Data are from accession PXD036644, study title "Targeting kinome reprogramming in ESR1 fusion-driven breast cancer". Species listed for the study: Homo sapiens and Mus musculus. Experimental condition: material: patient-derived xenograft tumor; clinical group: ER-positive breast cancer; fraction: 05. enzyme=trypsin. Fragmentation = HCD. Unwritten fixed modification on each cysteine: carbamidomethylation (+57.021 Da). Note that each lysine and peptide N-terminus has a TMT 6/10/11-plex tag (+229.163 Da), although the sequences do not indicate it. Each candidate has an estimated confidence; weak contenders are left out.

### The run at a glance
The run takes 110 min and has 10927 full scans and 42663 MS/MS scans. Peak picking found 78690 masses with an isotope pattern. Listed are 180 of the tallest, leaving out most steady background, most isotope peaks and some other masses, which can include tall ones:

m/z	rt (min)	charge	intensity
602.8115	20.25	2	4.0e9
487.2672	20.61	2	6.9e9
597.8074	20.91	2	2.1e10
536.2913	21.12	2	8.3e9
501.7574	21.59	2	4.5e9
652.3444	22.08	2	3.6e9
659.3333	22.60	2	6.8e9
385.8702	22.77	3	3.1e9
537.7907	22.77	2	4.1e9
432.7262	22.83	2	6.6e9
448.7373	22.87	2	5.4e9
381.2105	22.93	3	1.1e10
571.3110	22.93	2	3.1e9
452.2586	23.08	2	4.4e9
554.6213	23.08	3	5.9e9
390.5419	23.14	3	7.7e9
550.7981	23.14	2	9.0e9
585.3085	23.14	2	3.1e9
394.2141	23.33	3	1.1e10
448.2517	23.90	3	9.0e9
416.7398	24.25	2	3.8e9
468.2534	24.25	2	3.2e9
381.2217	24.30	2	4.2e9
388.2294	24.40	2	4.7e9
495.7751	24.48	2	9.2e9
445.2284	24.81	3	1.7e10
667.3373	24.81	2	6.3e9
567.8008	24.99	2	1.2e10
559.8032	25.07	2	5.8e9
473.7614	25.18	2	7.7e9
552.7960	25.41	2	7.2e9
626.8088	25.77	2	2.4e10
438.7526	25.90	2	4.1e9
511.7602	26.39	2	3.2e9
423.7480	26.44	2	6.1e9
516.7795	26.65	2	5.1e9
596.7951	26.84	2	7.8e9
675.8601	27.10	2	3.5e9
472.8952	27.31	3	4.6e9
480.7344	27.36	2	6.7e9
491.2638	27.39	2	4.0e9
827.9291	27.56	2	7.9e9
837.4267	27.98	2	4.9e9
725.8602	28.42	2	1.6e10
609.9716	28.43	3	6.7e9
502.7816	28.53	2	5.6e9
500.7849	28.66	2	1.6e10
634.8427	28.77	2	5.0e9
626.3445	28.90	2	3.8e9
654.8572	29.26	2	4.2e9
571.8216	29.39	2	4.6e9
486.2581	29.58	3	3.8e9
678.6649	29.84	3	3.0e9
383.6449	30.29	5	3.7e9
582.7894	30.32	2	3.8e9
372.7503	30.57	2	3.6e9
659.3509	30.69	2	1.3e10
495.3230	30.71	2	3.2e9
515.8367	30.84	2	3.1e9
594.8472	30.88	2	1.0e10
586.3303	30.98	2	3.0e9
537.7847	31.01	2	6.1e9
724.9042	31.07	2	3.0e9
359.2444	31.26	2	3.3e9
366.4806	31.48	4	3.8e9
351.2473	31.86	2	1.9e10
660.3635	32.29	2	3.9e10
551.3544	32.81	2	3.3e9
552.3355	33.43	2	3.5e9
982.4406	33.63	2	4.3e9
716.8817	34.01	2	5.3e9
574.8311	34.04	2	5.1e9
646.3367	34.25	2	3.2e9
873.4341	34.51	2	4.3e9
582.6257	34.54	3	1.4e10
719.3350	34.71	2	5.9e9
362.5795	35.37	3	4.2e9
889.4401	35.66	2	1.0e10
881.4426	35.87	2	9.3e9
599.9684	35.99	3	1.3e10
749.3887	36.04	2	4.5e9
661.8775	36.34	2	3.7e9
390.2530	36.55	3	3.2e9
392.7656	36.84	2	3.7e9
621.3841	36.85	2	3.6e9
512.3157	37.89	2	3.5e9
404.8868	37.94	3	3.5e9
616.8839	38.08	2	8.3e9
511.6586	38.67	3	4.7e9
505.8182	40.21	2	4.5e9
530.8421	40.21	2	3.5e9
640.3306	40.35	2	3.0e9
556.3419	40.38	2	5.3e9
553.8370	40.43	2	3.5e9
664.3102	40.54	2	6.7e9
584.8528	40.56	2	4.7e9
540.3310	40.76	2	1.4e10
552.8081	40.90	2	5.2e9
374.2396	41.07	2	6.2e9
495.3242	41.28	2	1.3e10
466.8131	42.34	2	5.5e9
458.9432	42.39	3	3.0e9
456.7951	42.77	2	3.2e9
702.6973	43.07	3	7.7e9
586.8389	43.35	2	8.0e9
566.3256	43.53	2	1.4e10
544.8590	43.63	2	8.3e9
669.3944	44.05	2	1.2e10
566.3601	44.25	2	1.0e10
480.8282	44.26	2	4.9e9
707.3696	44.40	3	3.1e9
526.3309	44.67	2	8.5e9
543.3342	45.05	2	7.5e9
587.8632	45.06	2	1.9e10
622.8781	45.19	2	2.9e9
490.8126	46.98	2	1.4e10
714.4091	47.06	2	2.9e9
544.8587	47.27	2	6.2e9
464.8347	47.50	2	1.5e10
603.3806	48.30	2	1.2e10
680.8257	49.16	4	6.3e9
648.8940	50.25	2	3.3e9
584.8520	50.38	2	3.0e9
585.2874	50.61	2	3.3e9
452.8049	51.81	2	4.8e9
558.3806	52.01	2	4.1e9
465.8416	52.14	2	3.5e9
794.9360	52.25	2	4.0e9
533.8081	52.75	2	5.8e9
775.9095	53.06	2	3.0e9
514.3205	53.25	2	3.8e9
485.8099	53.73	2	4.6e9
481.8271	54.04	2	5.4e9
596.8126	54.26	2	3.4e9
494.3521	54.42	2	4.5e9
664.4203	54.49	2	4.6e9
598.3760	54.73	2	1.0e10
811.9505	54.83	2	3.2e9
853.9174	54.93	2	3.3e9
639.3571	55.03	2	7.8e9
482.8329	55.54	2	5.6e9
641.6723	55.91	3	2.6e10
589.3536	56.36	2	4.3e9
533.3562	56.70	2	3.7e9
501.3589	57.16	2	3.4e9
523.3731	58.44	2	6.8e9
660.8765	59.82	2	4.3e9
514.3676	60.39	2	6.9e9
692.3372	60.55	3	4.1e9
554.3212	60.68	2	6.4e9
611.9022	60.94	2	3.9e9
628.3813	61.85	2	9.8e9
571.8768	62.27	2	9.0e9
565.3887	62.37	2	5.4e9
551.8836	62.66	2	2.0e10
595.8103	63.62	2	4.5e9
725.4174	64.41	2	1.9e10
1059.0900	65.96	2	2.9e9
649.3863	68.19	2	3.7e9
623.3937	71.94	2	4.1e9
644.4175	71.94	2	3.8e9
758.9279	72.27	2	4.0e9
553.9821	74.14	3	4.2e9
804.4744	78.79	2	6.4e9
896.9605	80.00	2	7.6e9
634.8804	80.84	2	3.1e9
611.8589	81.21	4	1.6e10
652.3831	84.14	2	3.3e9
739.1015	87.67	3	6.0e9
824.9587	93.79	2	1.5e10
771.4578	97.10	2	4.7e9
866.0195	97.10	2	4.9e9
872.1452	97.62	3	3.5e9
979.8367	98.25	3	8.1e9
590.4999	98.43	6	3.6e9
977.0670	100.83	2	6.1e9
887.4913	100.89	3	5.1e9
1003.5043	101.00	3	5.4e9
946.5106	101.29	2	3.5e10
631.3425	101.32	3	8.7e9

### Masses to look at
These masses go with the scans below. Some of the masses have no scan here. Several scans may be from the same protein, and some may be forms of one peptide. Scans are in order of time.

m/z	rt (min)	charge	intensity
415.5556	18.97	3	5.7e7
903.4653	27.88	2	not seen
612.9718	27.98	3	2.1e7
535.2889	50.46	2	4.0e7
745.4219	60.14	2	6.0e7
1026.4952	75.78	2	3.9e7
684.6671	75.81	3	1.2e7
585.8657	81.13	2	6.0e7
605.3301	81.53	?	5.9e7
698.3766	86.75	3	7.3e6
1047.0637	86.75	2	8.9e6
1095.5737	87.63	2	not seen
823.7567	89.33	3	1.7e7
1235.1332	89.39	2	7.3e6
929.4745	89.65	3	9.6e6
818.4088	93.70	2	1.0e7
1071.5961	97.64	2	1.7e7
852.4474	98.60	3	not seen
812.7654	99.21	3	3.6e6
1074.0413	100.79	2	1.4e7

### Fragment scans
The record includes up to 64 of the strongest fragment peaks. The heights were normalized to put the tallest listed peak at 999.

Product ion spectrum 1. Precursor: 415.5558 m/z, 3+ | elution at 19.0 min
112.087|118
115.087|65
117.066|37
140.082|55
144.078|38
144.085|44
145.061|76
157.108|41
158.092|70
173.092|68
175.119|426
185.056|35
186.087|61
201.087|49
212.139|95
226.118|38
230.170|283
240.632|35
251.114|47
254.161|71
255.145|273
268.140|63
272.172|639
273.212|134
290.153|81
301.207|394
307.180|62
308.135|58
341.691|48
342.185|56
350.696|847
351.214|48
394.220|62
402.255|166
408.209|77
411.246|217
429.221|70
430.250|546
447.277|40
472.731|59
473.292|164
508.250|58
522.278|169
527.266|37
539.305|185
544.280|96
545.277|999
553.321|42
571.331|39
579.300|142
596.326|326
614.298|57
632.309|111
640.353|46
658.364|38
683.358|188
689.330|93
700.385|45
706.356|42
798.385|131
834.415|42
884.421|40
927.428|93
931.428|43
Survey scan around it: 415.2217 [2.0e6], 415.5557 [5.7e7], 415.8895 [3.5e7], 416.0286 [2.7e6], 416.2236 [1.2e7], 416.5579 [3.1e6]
Likeliest peptide: AEDSGQRPR
Match probability: 0.99
Competing matches: -
From: Y-box-binding protein 2 (YBX2, Q9Y2T7)
Explained peaks:
545.277,b3
350.696,y6^2
272.172,y2
430.250,b2
175.119,y1
301.207,b1
596.326,y5-NH3
230.170,whole tag
255.145,y2-NH3
411.246,y3-NH3
683.358,y6-NH3
539.305,y4-NH3
402.255,a2
273.212,a1
798.385,y7-NH3
112.087,imm(R-NH3)
632.309,b4
689.330,b5
927.428,y8-NH3
408.209,y7^2
145.061,int SG
254.161,y2-H2O
429.221,int SGQR
158.092,y1-NH3
307.180,y5^2
186.087,int GQ
472.731,y8^2
614.298,b4-H2O
342.185,y6-NH3^2
341.691,y6-H2O^2
700.385,y6
157.108,y1-H2O
117.066,int SG-CO
527.266,b3-H2O

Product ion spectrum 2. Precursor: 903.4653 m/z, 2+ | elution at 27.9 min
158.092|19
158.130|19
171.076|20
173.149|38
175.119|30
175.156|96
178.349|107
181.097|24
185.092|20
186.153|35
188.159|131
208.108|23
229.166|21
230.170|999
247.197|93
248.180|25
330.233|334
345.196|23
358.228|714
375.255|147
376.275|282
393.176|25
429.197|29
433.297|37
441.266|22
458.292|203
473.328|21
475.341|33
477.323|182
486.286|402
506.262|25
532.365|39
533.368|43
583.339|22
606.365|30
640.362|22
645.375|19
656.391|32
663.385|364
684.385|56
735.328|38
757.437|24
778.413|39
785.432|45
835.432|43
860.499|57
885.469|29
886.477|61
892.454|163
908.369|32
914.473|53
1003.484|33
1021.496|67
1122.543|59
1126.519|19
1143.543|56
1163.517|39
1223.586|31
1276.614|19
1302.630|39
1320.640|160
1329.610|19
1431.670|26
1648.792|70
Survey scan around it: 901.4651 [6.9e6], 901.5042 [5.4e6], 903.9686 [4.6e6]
Likeliest peptide: QQPTTEGGDGETK
Match probability: 0.99
Competing matches: -
From: Y-box-binding protein 2 (YBX2, Q9Y2T7)
Explained peaks:
230.170,whole tag
358.228,b1
486.286,b2
663.385,y4
330.233,a1
376.275,y1
458.292,a2
477.323,y2
892.454,y7
1320.640,y11
1021.496,y8
886.477,a6
1122.543,y9
1143.543,b9
684.385,b4
914.473,b6
785.432,b5
835.432,y6
1302.630,y11-H2O
778.413,y5
1003.484,y8-H2O
656.391,a4
1223.586,y10
606.365,y3
429.197,int PTTE
1431.670,y12-NH3
757.437,a5
583.339,b3
1329.610,b11
645.375,y4-H2O
1126.519,b9-NH3

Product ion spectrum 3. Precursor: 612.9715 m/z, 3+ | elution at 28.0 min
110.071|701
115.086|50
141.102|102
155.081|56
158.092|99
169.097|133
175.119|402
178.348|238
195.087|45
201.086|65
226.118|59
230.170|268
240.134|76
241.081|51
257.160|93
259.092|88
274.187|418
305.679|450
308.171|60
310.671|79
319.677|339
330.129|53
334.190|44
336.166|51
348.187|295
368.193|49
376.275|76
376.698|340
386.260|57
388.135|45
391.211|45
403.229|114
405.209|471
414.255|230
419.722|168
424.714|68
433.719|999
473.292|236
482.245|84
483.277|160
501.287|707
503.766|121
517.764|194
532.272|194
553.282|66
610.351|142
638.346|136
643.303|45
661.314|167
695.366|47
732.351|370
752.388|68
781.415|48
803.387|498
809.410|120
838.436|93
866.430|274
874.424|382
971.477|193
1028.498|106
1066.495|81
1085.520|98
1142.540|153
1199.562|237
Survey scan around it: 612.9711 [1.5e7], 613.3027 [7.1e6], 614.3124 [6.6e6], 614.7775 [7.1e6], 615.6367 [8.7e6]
Likeliest peptide: PSSHGGGGPAAAEEEVR
Match probability: 0.99
Competing matches: -
From: Diacylglycerol O-acyltransferase 1 (DGAT1, O75907)
Explained peaks:
433.719,b8^2
501.287,b3
110.071,imm(H)
803.387,y7
405.209,b7^2
274.187,y2
175.119,y1
874.424,y8
732.351,y6
376.698,b6^2
319.677,b4^2
348.187,b5^2
866.430,b8
230.170,whole tag
1199.562,y13
473.292,a3
414.255,b2
532.272,y4
517.764,b10^2
971.477,y9
661.314,y5
483.277,b3-H2O
1142.540,y12
610.351,a4
638.346,b4
169.097,int PA
809.410,b7
403.229,y3
1028.498,y10
141.102,int PA-CO
158.092,y1-NH3
1085.520,y11
838.436,a8
257.160,y2-NH3
259.092,int EE
482.245,b9^2
310.671,b4-H2O^2
240.134,int PAA
752.388,b6
424.714,b8-H2O^2
553.282,b11^2
201.086,int AE
226.118,int GPA
386.260,a2
155.081,int GP
330.129,int AEE
241.081,int EE-H2O
781.415,a7
695.366,b5
643.303,y5-H2O
195.087,int HG
388.135,int EEE

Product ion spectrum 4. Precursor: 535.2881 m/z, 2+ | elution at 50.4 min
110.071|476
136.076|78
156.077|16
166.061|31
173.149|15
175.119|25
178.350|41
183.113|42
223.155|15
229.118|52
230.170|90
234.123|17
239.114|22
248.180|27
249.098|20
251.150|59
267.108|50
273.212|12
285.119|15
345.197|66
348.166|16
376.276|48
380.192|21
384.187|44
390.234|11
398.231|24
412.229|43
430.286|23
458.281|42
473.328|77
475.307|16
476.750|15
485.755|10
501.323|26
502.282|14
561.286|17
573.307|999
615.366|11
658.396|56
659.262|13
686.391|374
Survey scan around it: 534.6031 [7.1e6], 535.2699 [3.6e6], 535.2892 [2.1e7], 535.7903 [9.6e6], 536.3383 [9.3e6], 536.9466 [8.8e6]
Likeliest peptide: DIDIHEV
Match probability: 0.98
Competing matches: -
From: Heterogeneous nuclear ribonucleoprotein U (HNRNPU, Q00839)
Explained peaks:
573.307,b3
110.071,imm(H)
686.391,b4
230.170,whole tag
345.197,b1
251.150,int IH
658.396,a4
229.118,y2-H2O
267.108,int HE
384.187,y3
412.229,b5^2
458.281,b2
430.286,a2
239.114,int HE-CO
380.192,int IHE
249.098,int HE-H2O
223.155,int IH-CO
476.750,b6^2

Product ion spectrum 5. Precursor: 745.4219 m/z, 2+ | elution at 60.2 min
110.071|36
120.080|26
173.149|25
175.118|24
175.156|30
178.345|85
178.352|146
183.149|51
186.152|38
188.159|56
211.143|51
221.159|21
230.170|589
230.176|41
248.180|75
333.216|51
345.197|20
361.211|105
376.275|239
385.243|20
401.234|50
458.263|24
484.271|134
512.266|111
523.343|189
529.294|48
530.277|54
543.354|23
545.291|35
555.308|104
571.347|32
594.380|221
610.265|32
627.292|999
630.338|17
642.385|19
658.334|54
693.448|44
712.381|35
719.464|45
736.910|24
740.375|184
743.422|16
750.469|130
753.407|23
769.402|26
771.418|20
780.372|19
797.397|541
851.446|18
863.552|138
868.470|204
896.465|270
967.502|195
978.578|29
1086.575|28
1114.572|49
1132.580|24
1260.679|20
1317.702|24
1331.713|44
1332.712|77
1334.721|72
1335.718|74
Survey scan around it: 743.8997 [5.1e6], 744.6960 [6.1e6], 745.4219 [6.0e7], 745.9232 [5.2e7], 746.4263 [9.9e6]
Likeliest peptide: NGQ(-nh3)DLGVAFK
Match probability: 0.70
Competing matches: -
From: Heterogeneous nuclear ribonucleoprotein U (HNRNPU, Q00839), if the peptide is right
Explained peaks:
627.292,b4
230.170,whole tag
797.397,b6
896.465,b7
376.275,y1
594.380,y3
868.470,a7
967.502,b8
523.343,y2
740.375,b5
863.552,y6
484.271,a3
750.469,y5
512.266,b3
401.234,b2
1114.572,b9
693.448,y4
712.381,a5
610.265,b4-NH3
978.578,y7
1086.575,a9
120.080,imm(F)
769.402,a6
736.910,parent-NH3^2
780.372,b6-NH3

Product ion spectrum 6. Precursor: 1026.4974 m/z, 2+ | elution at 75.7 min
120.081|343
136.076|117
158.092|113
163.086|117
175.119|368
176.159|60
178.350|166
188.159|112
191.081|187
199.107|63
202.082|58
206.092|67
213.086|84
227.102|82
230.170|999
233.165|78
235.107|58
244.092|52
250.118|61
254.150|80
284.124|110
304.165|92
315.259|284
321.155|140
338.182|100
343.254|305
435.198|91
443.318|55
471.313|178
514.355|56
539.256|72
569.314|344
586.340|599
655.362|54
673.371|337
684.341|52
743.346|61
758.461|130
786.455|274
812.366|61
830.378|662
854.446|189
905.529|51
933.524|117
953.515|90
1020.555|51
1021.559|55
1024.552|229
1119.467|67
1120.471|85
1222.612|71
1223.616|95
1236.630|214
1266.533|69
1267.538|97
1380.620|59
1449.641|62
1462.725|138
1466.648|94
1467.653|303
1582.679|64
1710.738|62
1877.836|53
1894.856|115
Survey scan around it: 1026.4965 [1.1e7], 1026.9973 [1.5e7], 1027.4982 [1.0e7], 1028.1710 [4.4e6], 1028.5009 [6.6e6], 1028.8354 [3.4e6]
Likeliest peptide: LQDSLFSSDSGFSNYR
Match probability: 0.99
Competing matches: -
From: Diacylglycerol O-acyltransferase 1 (DGAT1, O75907)
Explained peaks:
230.170,whole tag
830.378,y7
586.340,b3
175.119,y1
569.314,b3-NH3
120.081,imm(F)
673.371,b4
343.254,b1
315.259,a1
786.455,b5
471.313,b2
321.155,y2-NH3
758.461,a5
136.076,imm(Y)
933.524,b6
158.092,y1-NH3
338.182,y2
1267.538,y11 13C
1223.616,b9 13C
1466.648,y13
435.198,y3-NH3
1120.471,y10 13C
539.256,y4
1222.612,b9
1266.533,y11
1119.467,y10
812.366,y7-H2O
743.346,y6
235.107,int FS
202.082,int SN
1021.559,b7 13C
443.318,a2
655.362,b4-H2O
244.092,int QD
905.529,a6
1020.555,b7

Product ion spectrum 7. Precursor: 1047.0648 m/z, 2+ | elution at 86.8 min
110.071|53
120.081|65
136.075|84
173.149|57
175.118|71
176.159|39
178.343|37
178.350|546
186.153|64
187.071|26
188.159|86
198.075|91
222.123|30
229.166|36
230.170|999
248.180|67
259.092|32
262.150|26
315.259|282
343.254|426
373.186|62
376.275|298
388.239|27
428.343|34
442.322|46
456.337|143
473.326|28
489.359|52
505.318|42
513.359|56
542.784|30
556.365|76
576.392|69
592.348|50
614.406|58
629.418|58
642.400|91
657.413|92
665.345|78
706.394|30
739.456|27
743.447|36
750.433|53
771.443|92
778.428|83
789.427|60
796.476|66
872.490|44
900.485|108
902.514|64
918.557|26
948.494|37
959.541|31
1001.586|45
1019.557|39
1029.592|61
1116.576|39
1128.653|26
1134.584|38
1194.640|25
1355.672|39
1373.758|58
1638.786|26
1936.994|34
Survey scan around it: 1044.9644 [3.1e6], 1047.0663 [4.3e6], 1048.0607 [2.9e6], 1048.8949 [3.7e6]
Likeliest peptide: LLGEEEFSYGYSLK
Match probability: 0.99
Competing matches: -
From: Heterogeneous nuclear ribonucleoprotein U (HNRNPU, Q00839)
Explained peaks:
230.170,whole tag
343.254,b1
376.275,y1
315.259,a1
456.337,b2
900.485,b6
771.443,b5
642.400,b4
136.075,imm(Y)
576.392,y3
796.476,y5
120.081,imm(F)
614.406,a4
513.359,b3
489.359,y2
872.490,a6
1116.576,b8-H2O
1134.584,b8
743.447,a5
428.343,a2
959.541,y6
739.456,y4

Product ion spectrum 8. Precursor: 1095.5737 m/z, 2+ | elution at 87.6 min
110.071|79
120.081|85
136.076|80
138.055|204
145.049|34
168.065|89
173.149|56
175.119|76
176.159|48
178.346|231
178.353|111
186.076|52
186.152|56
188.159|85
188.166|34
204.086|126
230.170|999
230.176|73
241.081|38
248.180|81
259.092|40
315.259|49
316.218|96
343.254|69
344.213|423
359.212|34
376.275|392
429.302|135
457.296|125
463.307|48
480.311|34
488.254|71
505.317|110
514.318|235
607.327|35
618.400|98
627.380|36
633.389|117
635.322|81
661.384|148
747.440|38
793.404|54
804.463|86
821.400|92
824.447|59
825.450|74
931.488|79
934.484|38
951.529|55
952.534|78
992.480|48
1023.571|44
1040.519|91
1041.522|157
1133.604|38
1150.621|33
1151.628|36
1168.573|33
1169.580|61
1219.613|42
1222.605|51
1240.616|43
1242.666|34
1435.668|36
Likeliest peptide: NLGFYTDQAFGELEK
Match probability: 0.99
Competing matches: -
From: Probable E3 ubiquitin-protein ligase HERC1 (HERC1, Q15751)
Explained peaks:
230.170,whole tag
344.213,b1
376.275,y1
514.318,b3
661.384,b4
429.302,a2
457.296,b2
633.389,a4
505.317,y2
618.400,y3
316.218,a1
1040.519,b7
804.463,y5
120.081,imm(F)
136.076,imm(Y)
824.447,b5
951.529,y6
1133.604,y8-NH3
747.440,y4
1151.628,y8 13C
1150.621,y8
1168.573,b8

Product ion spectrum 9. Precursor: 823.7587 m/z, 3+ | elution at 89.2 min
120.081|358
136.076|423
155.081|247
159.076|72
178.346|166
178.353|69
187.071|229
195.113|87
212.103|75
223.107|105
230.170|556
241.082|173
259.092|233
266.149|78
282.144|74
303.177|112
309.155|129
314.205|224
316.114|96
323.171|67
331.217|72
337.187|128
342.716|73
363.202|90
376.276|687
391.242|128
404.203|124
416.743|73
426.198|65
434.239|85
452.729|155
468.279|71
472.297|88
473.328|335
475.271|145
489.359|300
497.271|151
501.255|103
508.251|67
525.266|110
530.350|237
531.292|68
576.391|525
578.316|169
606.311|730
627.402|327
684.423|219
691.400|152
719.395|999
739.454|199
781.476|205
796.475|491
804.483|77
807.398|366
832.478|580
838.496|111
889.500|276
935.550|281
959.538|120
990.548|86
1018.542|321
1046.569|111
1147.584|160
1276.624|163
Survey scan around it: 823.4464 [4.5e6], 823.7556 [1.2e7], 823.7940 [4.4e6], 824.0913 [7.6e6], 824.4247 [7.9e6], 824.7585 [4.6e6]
Against scan 7, the neutral mass is about 376.14 Da heavier. The peaks in common include that scan's y1, y2, y3, y4, y5 and y6. Moved by the same mass: that scan's b1 to 719.395 (b5 here), b2 to 832.478 (b6 here), b3 to 889.500 (b7 here), b4 to 1018.542 (b8 here), b5 to 1147.584 (b9 here).
Likeliest peptide: TSGMLLGEEEFSYGYSLK
Match probability: 0.99
Competing matches: -
From: Heterogeneous nuclear ribonucleoprotein U (HNRNPU, Q00839)
Explained peaks:
719.395,b5
606.311,b4
376.276,y1
832.478,b6
230.170,whole tag
576.391,y3
796.475,y5
136.076,imm(Y)
120.081,imm(F)
1018.542,b8
489.359,y2
889.500,b7
259.092,int EE
187.071,int GE
739.454,y4
241.082,int EE-H2O
578.316,a4
1276.624,b10
1147.584,b9
691.400,a5
475.271,b3
959.538,y6
1046.569,y7
316.114,int GEE
990.548,a8
804.483,a6
159.076,int GE-CO
331.217,b1

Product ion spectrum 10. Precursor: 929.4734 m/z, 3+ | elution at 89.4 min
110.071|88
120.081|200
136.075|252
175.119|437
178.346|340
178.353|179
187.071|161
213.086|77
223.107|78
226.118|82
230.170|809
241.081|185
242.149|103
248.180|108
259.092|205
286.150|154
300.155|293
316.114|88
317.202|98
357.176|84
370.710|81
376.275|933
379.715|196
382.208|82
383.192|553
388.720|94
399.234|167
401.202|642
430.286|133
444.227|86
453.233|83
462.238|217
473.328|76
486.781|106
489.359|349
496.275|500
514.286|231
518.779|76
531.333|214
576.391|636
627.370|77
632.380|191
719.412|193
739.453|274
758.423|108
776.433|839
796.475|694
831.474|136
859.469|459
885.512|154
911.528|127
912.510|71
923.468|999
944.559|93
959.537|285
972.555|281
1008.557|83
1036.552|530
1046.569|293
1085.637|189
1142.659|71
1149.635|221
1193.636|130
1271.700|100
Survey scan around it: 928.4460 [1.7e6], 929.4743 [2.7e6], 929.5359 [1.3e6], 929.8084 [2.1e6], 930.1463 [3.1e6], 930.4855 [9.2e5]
Compared with scan 9, this peptide measures about 317.14 Da heavier. Shared peaks include that scan's y1, y2, y3, y4, y5, y6 and y7. Shifted by that mass: scan 9's b4 to 923.468 (b7 here), b5 to 1036.552 (b8 here), b6 to 1149.635 (b9 here).
Likeliest peptide: SLTTSGM(ox)LLGEEEFSYGYSLK
Match probability: 0.99
Competing matches: -
From: Heterogeneous nuclear ribonucleoprotein U (HNRNPU, Q00839)
Explained peaks:
923.468,b7
376.275,y1
776.433,b6
230.170,whole tag
796.475,y5
576.391,y3
1036.552,b8
859.469,b7-CH4SO
489.359,y2
1046.569,y7
300.155,int LGE
959.537,y6
972.555,b8-CH4SO
739.453,y4
136.075,imm(Y)
1149.635,b9
531.333,b3
259.092,int EE
120.081,imm(F)
719.412,b5
632.380,b4
1085.637,b9-CH4SO
241.081,int EE-H2O
187.071,int GE
430.286,b2
1193.636,y8
758.423,b6-H2O
1271.700,b11-CH4SO
317.202,b1
316.114,int GEE
1008.557,a8
1142.659,b10-CH4SO

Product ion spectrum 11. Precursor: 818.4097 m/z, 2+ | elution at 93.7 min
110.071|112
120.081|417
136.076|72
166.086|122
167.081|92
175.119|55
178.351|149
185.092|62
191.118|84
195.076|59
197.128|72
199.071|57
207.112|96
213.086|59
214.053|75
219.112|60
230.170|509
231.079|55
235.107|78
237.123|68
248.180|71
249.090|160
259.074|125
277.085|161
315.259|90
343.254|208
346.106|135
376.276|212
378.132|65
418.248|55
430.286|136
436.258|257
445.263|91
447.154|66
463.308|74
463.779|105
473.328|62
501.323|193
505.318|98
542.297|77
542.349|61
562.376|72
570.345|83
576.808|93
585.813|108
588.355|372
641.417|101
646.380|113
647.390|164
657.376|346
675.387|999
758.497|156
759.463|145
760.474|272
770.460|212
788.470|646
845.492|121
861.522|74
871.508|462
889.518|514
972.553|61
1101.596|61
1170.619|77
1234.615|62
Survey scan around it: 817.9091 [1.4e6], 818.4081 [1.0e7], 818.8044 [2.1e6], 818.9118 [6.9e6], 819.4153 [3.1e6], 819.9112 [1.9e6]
Likeliest peptide: LSASSLTM(ox)ESFAF
Match probability: 0.99
Competing matches: -
From: Heterogeneous nuclear ribonucleoprotein U (HNRNPU, Q00839)
Explained peaks:
675.387,b5
788.470,b6
889.518,b7
230.170,whole tag
871.508,b7-H2O
120.081,imm(F)
588.355,b4
657.376,b5-H2O
760.474,a6
770.460,b6-H2O
343.254,b1
501.323,b3
647.390,a5
277.085,int M(ox)E
249.090,int TM(ox)
430.286,b2
259.074,int M(ox)E-H2O
166.086,y1
207.112,int SF-CO
315.259,a1
570.345,b4-H2O
235.107,int SF
861.522,a7
237.123,y2
378.132,int TM(ox)E
473.328,a3
1234.615,b10-H2O
972.553,b8-CH4SO
1101.596,b9-CH4SO
219.112,y2-H2O
231.079,int TM(ox)-H2O

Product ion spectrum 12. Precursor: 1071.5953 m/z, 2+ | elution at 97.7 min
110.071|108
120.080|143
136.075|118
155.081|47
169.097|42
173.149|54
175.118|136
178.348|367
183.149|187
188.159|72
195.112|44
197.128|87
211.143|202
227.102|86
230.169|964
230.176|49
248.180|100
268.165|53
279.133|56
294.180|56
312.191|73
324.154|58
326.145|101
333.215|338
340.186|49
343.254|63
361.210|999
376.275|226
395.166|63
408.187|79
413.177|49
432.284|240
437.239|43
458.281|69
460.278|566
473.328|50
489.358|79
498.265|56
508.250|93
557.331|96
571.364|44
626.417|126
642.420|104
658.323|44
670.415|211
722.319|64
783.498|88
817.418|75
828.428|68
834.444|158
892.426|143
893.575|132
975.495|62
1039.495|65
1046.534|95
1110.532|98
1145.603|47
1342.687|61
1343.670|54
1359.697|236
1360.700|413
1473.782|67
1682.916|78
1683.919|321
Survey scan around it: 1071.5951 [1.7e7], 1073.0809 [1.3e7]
Likeliest peptide: MVPIIPGGNSIPLTFSNR
Match probability: 0.90
Competing matches: -
From: Probable E3 ubiquitin-protein ligase HERC1 (HERC1, Q15751)
Explained peaks:
361.210,b1
230.169,whole tag
460.278,b2
333.215,a1
432.284,a2
1359.697,y13
670.415,b4
834.444,y7
120.080,imm(F)
175.118,y1
642.420,a4
326.145,int PGGN
557.331,b3
783.498,b5
1682.916,y16
817.418,y7-NH3
312.191,int PLT
294.180,int PLT-H2O
268.165,int IPG
413.177,int PGGNS

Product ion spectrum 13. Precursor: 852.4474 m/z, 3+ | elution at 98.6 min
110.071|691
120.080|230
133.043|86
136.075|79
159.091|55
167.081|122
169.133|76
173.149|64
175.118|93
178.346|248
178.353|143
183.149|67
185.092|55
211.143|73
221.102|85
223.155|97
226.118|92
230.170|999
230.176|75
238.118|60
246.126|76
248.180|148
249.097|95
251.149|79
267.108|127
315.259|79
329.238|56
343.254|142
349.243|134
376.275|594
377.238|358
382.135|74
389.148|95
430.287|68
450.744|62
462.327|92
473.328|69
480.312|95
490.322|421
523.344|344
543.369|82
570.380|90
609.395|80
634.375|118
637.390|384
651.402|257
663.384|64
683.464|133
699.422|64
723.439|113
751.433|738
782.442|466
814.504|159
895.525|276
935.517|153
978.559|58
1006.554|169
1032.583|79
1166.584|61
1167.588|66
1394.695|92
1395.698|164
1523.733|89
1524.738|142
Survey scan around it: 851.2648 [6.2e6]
Likeliest peptide: FLFNPSACLDEHLMQFK
Match probability: 0.90
Competing matches: -
From: Probable E3 ubiquitin-protein ligase HERC1 (HERC1, Q15751)
Explained peaks:
230.170,whole tag
751.433,b4
110.071,imm(H)
376.275,y1
782.442,y4
490.322,b2
637.390,b3
377.238,b1
523.344,y2
895.525,y5
651.402,y3
120.080,imm(F)
1006.554,b7
935.517,b6
1524.738,b11 13C
349.243,a1
267.108,int EH
167.081,int PS-H2O
634.375,y3-NH3
723.439,a4
223.155,int HL-CO
389.148,int CLD
249.097,int EH-H2O
1394.695,b10
462.327,a2
1523.733,b11
133.043,imm(C(cam))
609.395,a3
1032.583,y6
251.149,int HL
382.135,int DEH
1167.588,b8 13C
1166.584,b8
978.559,a7
185.092,int PS

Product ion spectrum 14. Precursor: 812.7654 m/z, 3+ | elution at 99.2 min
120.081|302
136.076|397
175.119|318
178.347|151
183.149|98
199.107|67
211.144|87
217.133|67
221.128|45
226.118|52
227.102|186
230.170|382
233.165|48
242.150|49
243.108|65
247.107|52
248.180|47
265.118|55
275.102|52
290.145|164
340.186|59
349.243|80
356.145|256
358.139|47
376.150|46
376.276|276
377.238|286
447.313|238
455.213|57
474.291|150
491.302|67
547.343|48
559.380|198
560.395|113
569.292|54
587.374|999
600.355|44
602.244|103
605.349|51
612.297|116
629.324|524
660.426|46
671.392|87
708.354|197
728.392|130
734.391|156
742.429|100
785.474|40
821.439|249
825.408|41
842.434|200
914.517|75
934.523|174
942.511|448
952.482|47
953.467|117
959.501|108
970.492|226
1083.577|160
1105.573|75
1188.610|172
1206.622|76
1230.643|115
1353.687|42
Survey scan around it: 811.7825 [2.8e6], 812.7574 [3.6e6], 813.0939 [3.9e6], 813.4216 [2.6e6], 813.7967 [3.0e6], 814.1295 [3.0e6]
Likeliest peptide: FPIPEEYTFIQNVPLEDR
Match probability: 0.90
Competing matches: -
From: Heterogeneous nuclear ribonucleoprotein U (HNRNPU, Q00839)
Explained peaks:
587.374,b3
629.324,y5
942.511,b6
136.076,imm(Y)
230.170,whole tag
175.119,y1
120.081,imm(F)
377.238,b1
356.145,int PEE
970.492,y8
842.434,y7
559.380,a3
227.102,int PE
1188.610,b8-H2O
290.145,y2
1083.577,y9
474.291,b2
728.392,y6
953.467,y8-NH3
612.297,y5-NH3
1230.643,y10
183.149,int PI-CO
211.144,int PI
349.243,a1
1206.622,b8
914.517,a6
1105.573,b7
199.107,int PE-CO
243.108,int QN
340.186,int IPE
455.213,int PLED
265.118,int YT
247.107,int YT-H2O
242.150,int IQ
952.482,y8-H2O
1353.687,b9
825.408,y7-NH3

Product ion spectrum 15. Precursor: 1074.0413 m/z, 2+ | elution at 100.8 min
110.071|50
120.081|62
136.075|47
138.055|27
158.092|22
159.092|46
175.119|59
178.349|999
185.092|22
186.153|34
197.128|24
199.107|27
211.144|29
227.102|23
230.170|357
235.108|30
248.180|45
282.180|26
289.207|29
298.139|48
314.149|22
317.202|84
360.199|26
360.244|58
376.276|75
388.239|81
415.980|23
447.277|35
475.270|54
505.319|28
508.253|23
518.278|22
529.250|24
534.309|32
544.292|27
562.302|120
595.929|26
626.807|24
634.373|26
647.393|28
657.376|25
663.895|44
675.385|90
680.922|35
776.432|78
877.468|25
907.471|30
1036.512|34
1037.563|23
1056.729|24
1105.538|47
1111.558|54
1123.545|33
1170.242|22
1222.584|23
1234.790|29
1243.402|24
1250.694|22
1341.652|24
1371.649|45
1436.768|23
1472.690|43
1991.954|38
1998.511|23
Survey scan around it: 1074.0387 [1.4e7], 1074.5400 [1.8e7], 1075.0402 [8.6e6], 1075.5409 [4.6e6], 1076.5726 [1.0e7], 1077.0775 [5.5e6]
Likeliest peptide: SASSLTMESFAFLWAGGR
Match probability: 0.99
Competing matches: -
From: Heterogeneous nuclear ribonucleoprotein U (HNRNPU, Q00839)
Explained peaks:
230.170,whole tag
562.302,b4
675.385,b5
317.202,b1
388.239,b2
776.432,b6
120.081,imm(F)
175.119,y1
360.244,a2
475.270,b3
1111.558,y10
1105.538,b9-H2O
159.092,imm(W)
1371.649,y12
1472.690,y13
447.277,a3
1036.512,b8
1123.545,b9
534.309,a4
907.471,b7
289.207,a1
647.393,a5
544.292,b4-H2O
360.199,y4
877.468,y8
657.376,b5-H2O
529.250,y5-NH3
1341.652,b11
158.092,y1-NH3
518.278,int AFLW

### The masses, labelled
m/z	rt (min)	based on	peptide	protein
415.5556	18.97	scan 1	AEDSGQRPR	YBX2
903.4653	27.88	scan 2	QQPTTEGGDGETK	YBX2
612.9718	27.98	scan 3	PSSHGGGGPAAAEEEVR	DGAT1
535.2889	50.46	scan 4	DIDIHEV	HNRNPU
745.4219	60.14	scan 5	NGQ(-nh3)DLGVAFK (uncertain)	HNRNPU, if the peptide is right
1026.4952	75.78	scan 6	LQDSLFSSDSGFSNYR	DGAT1
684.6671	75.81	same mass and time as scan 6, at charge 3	LQDSLFSSDSGFSNYR	DGAT1
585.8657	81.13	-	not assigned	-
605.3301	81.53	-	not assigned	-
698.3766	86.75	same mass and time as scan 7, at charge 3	LLGEEEFSYGYSLK	HNRNPU
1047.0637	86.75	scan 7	LLGEEEFSYGYSLK	HNRNPU
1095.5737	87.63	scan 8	NLGFYTDQAFGELEK	HERC1
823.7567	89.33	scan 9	TSGMLLGEEEFSYGYSLK	HNRNPU
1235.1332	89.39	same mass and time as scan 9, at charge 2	TSGMLLGEEEFSYGYSLK	HNRNPU
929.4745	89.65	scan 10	SLTTSGM(ox)LLGEEEFSYGYSLK	HNRNPU
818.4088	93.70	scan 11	LSASSLTM(ox)ESFAF	HNRNPU
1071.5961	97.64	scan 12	MVPIIPGGNSIPLTFSNR	HERC1
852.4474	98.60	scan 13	FLFNPSACLDEHLMQFK	HERC1
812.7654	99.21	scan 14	FPIPEEYTFIQNVPLEDR	HNRNPU
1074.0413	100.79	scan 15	SASSLTMESFAFLWAGGR	HNRNPU

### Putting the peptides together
- Scans 1 and 2: 2 peptides of Y-box-binding protein 2 (YBX2, Q9Y2T7). These scans cover residues 213-221 and 291-303 of its 364 residues.
- Scans 3 and 6: 2 peptides of Diacylglycerol O-acyltransferase 1 (DGAT1, O75907). These scans cover residues 16-32 and 71-86 of its 488 residues.
- Scans 4, 7, 9, 10, 11, 14 and 15: 7 peptides of Heterogeneous nuclear ribonucleoprotein U (HNRNPU, Q00839). These scans cover residues 306-324, 353-359, 364-384 and 467-484 of its 825 residues. Scan 5 may belong here too.
- Scans 8, 12 and 13: 3 peptides of Probable E3 ubiquitin-protein ligase HERC1 (HERC1, Q15751). These scans cover residues 951-965, 4564-4580 and 4663-4680 of its 4861 residues.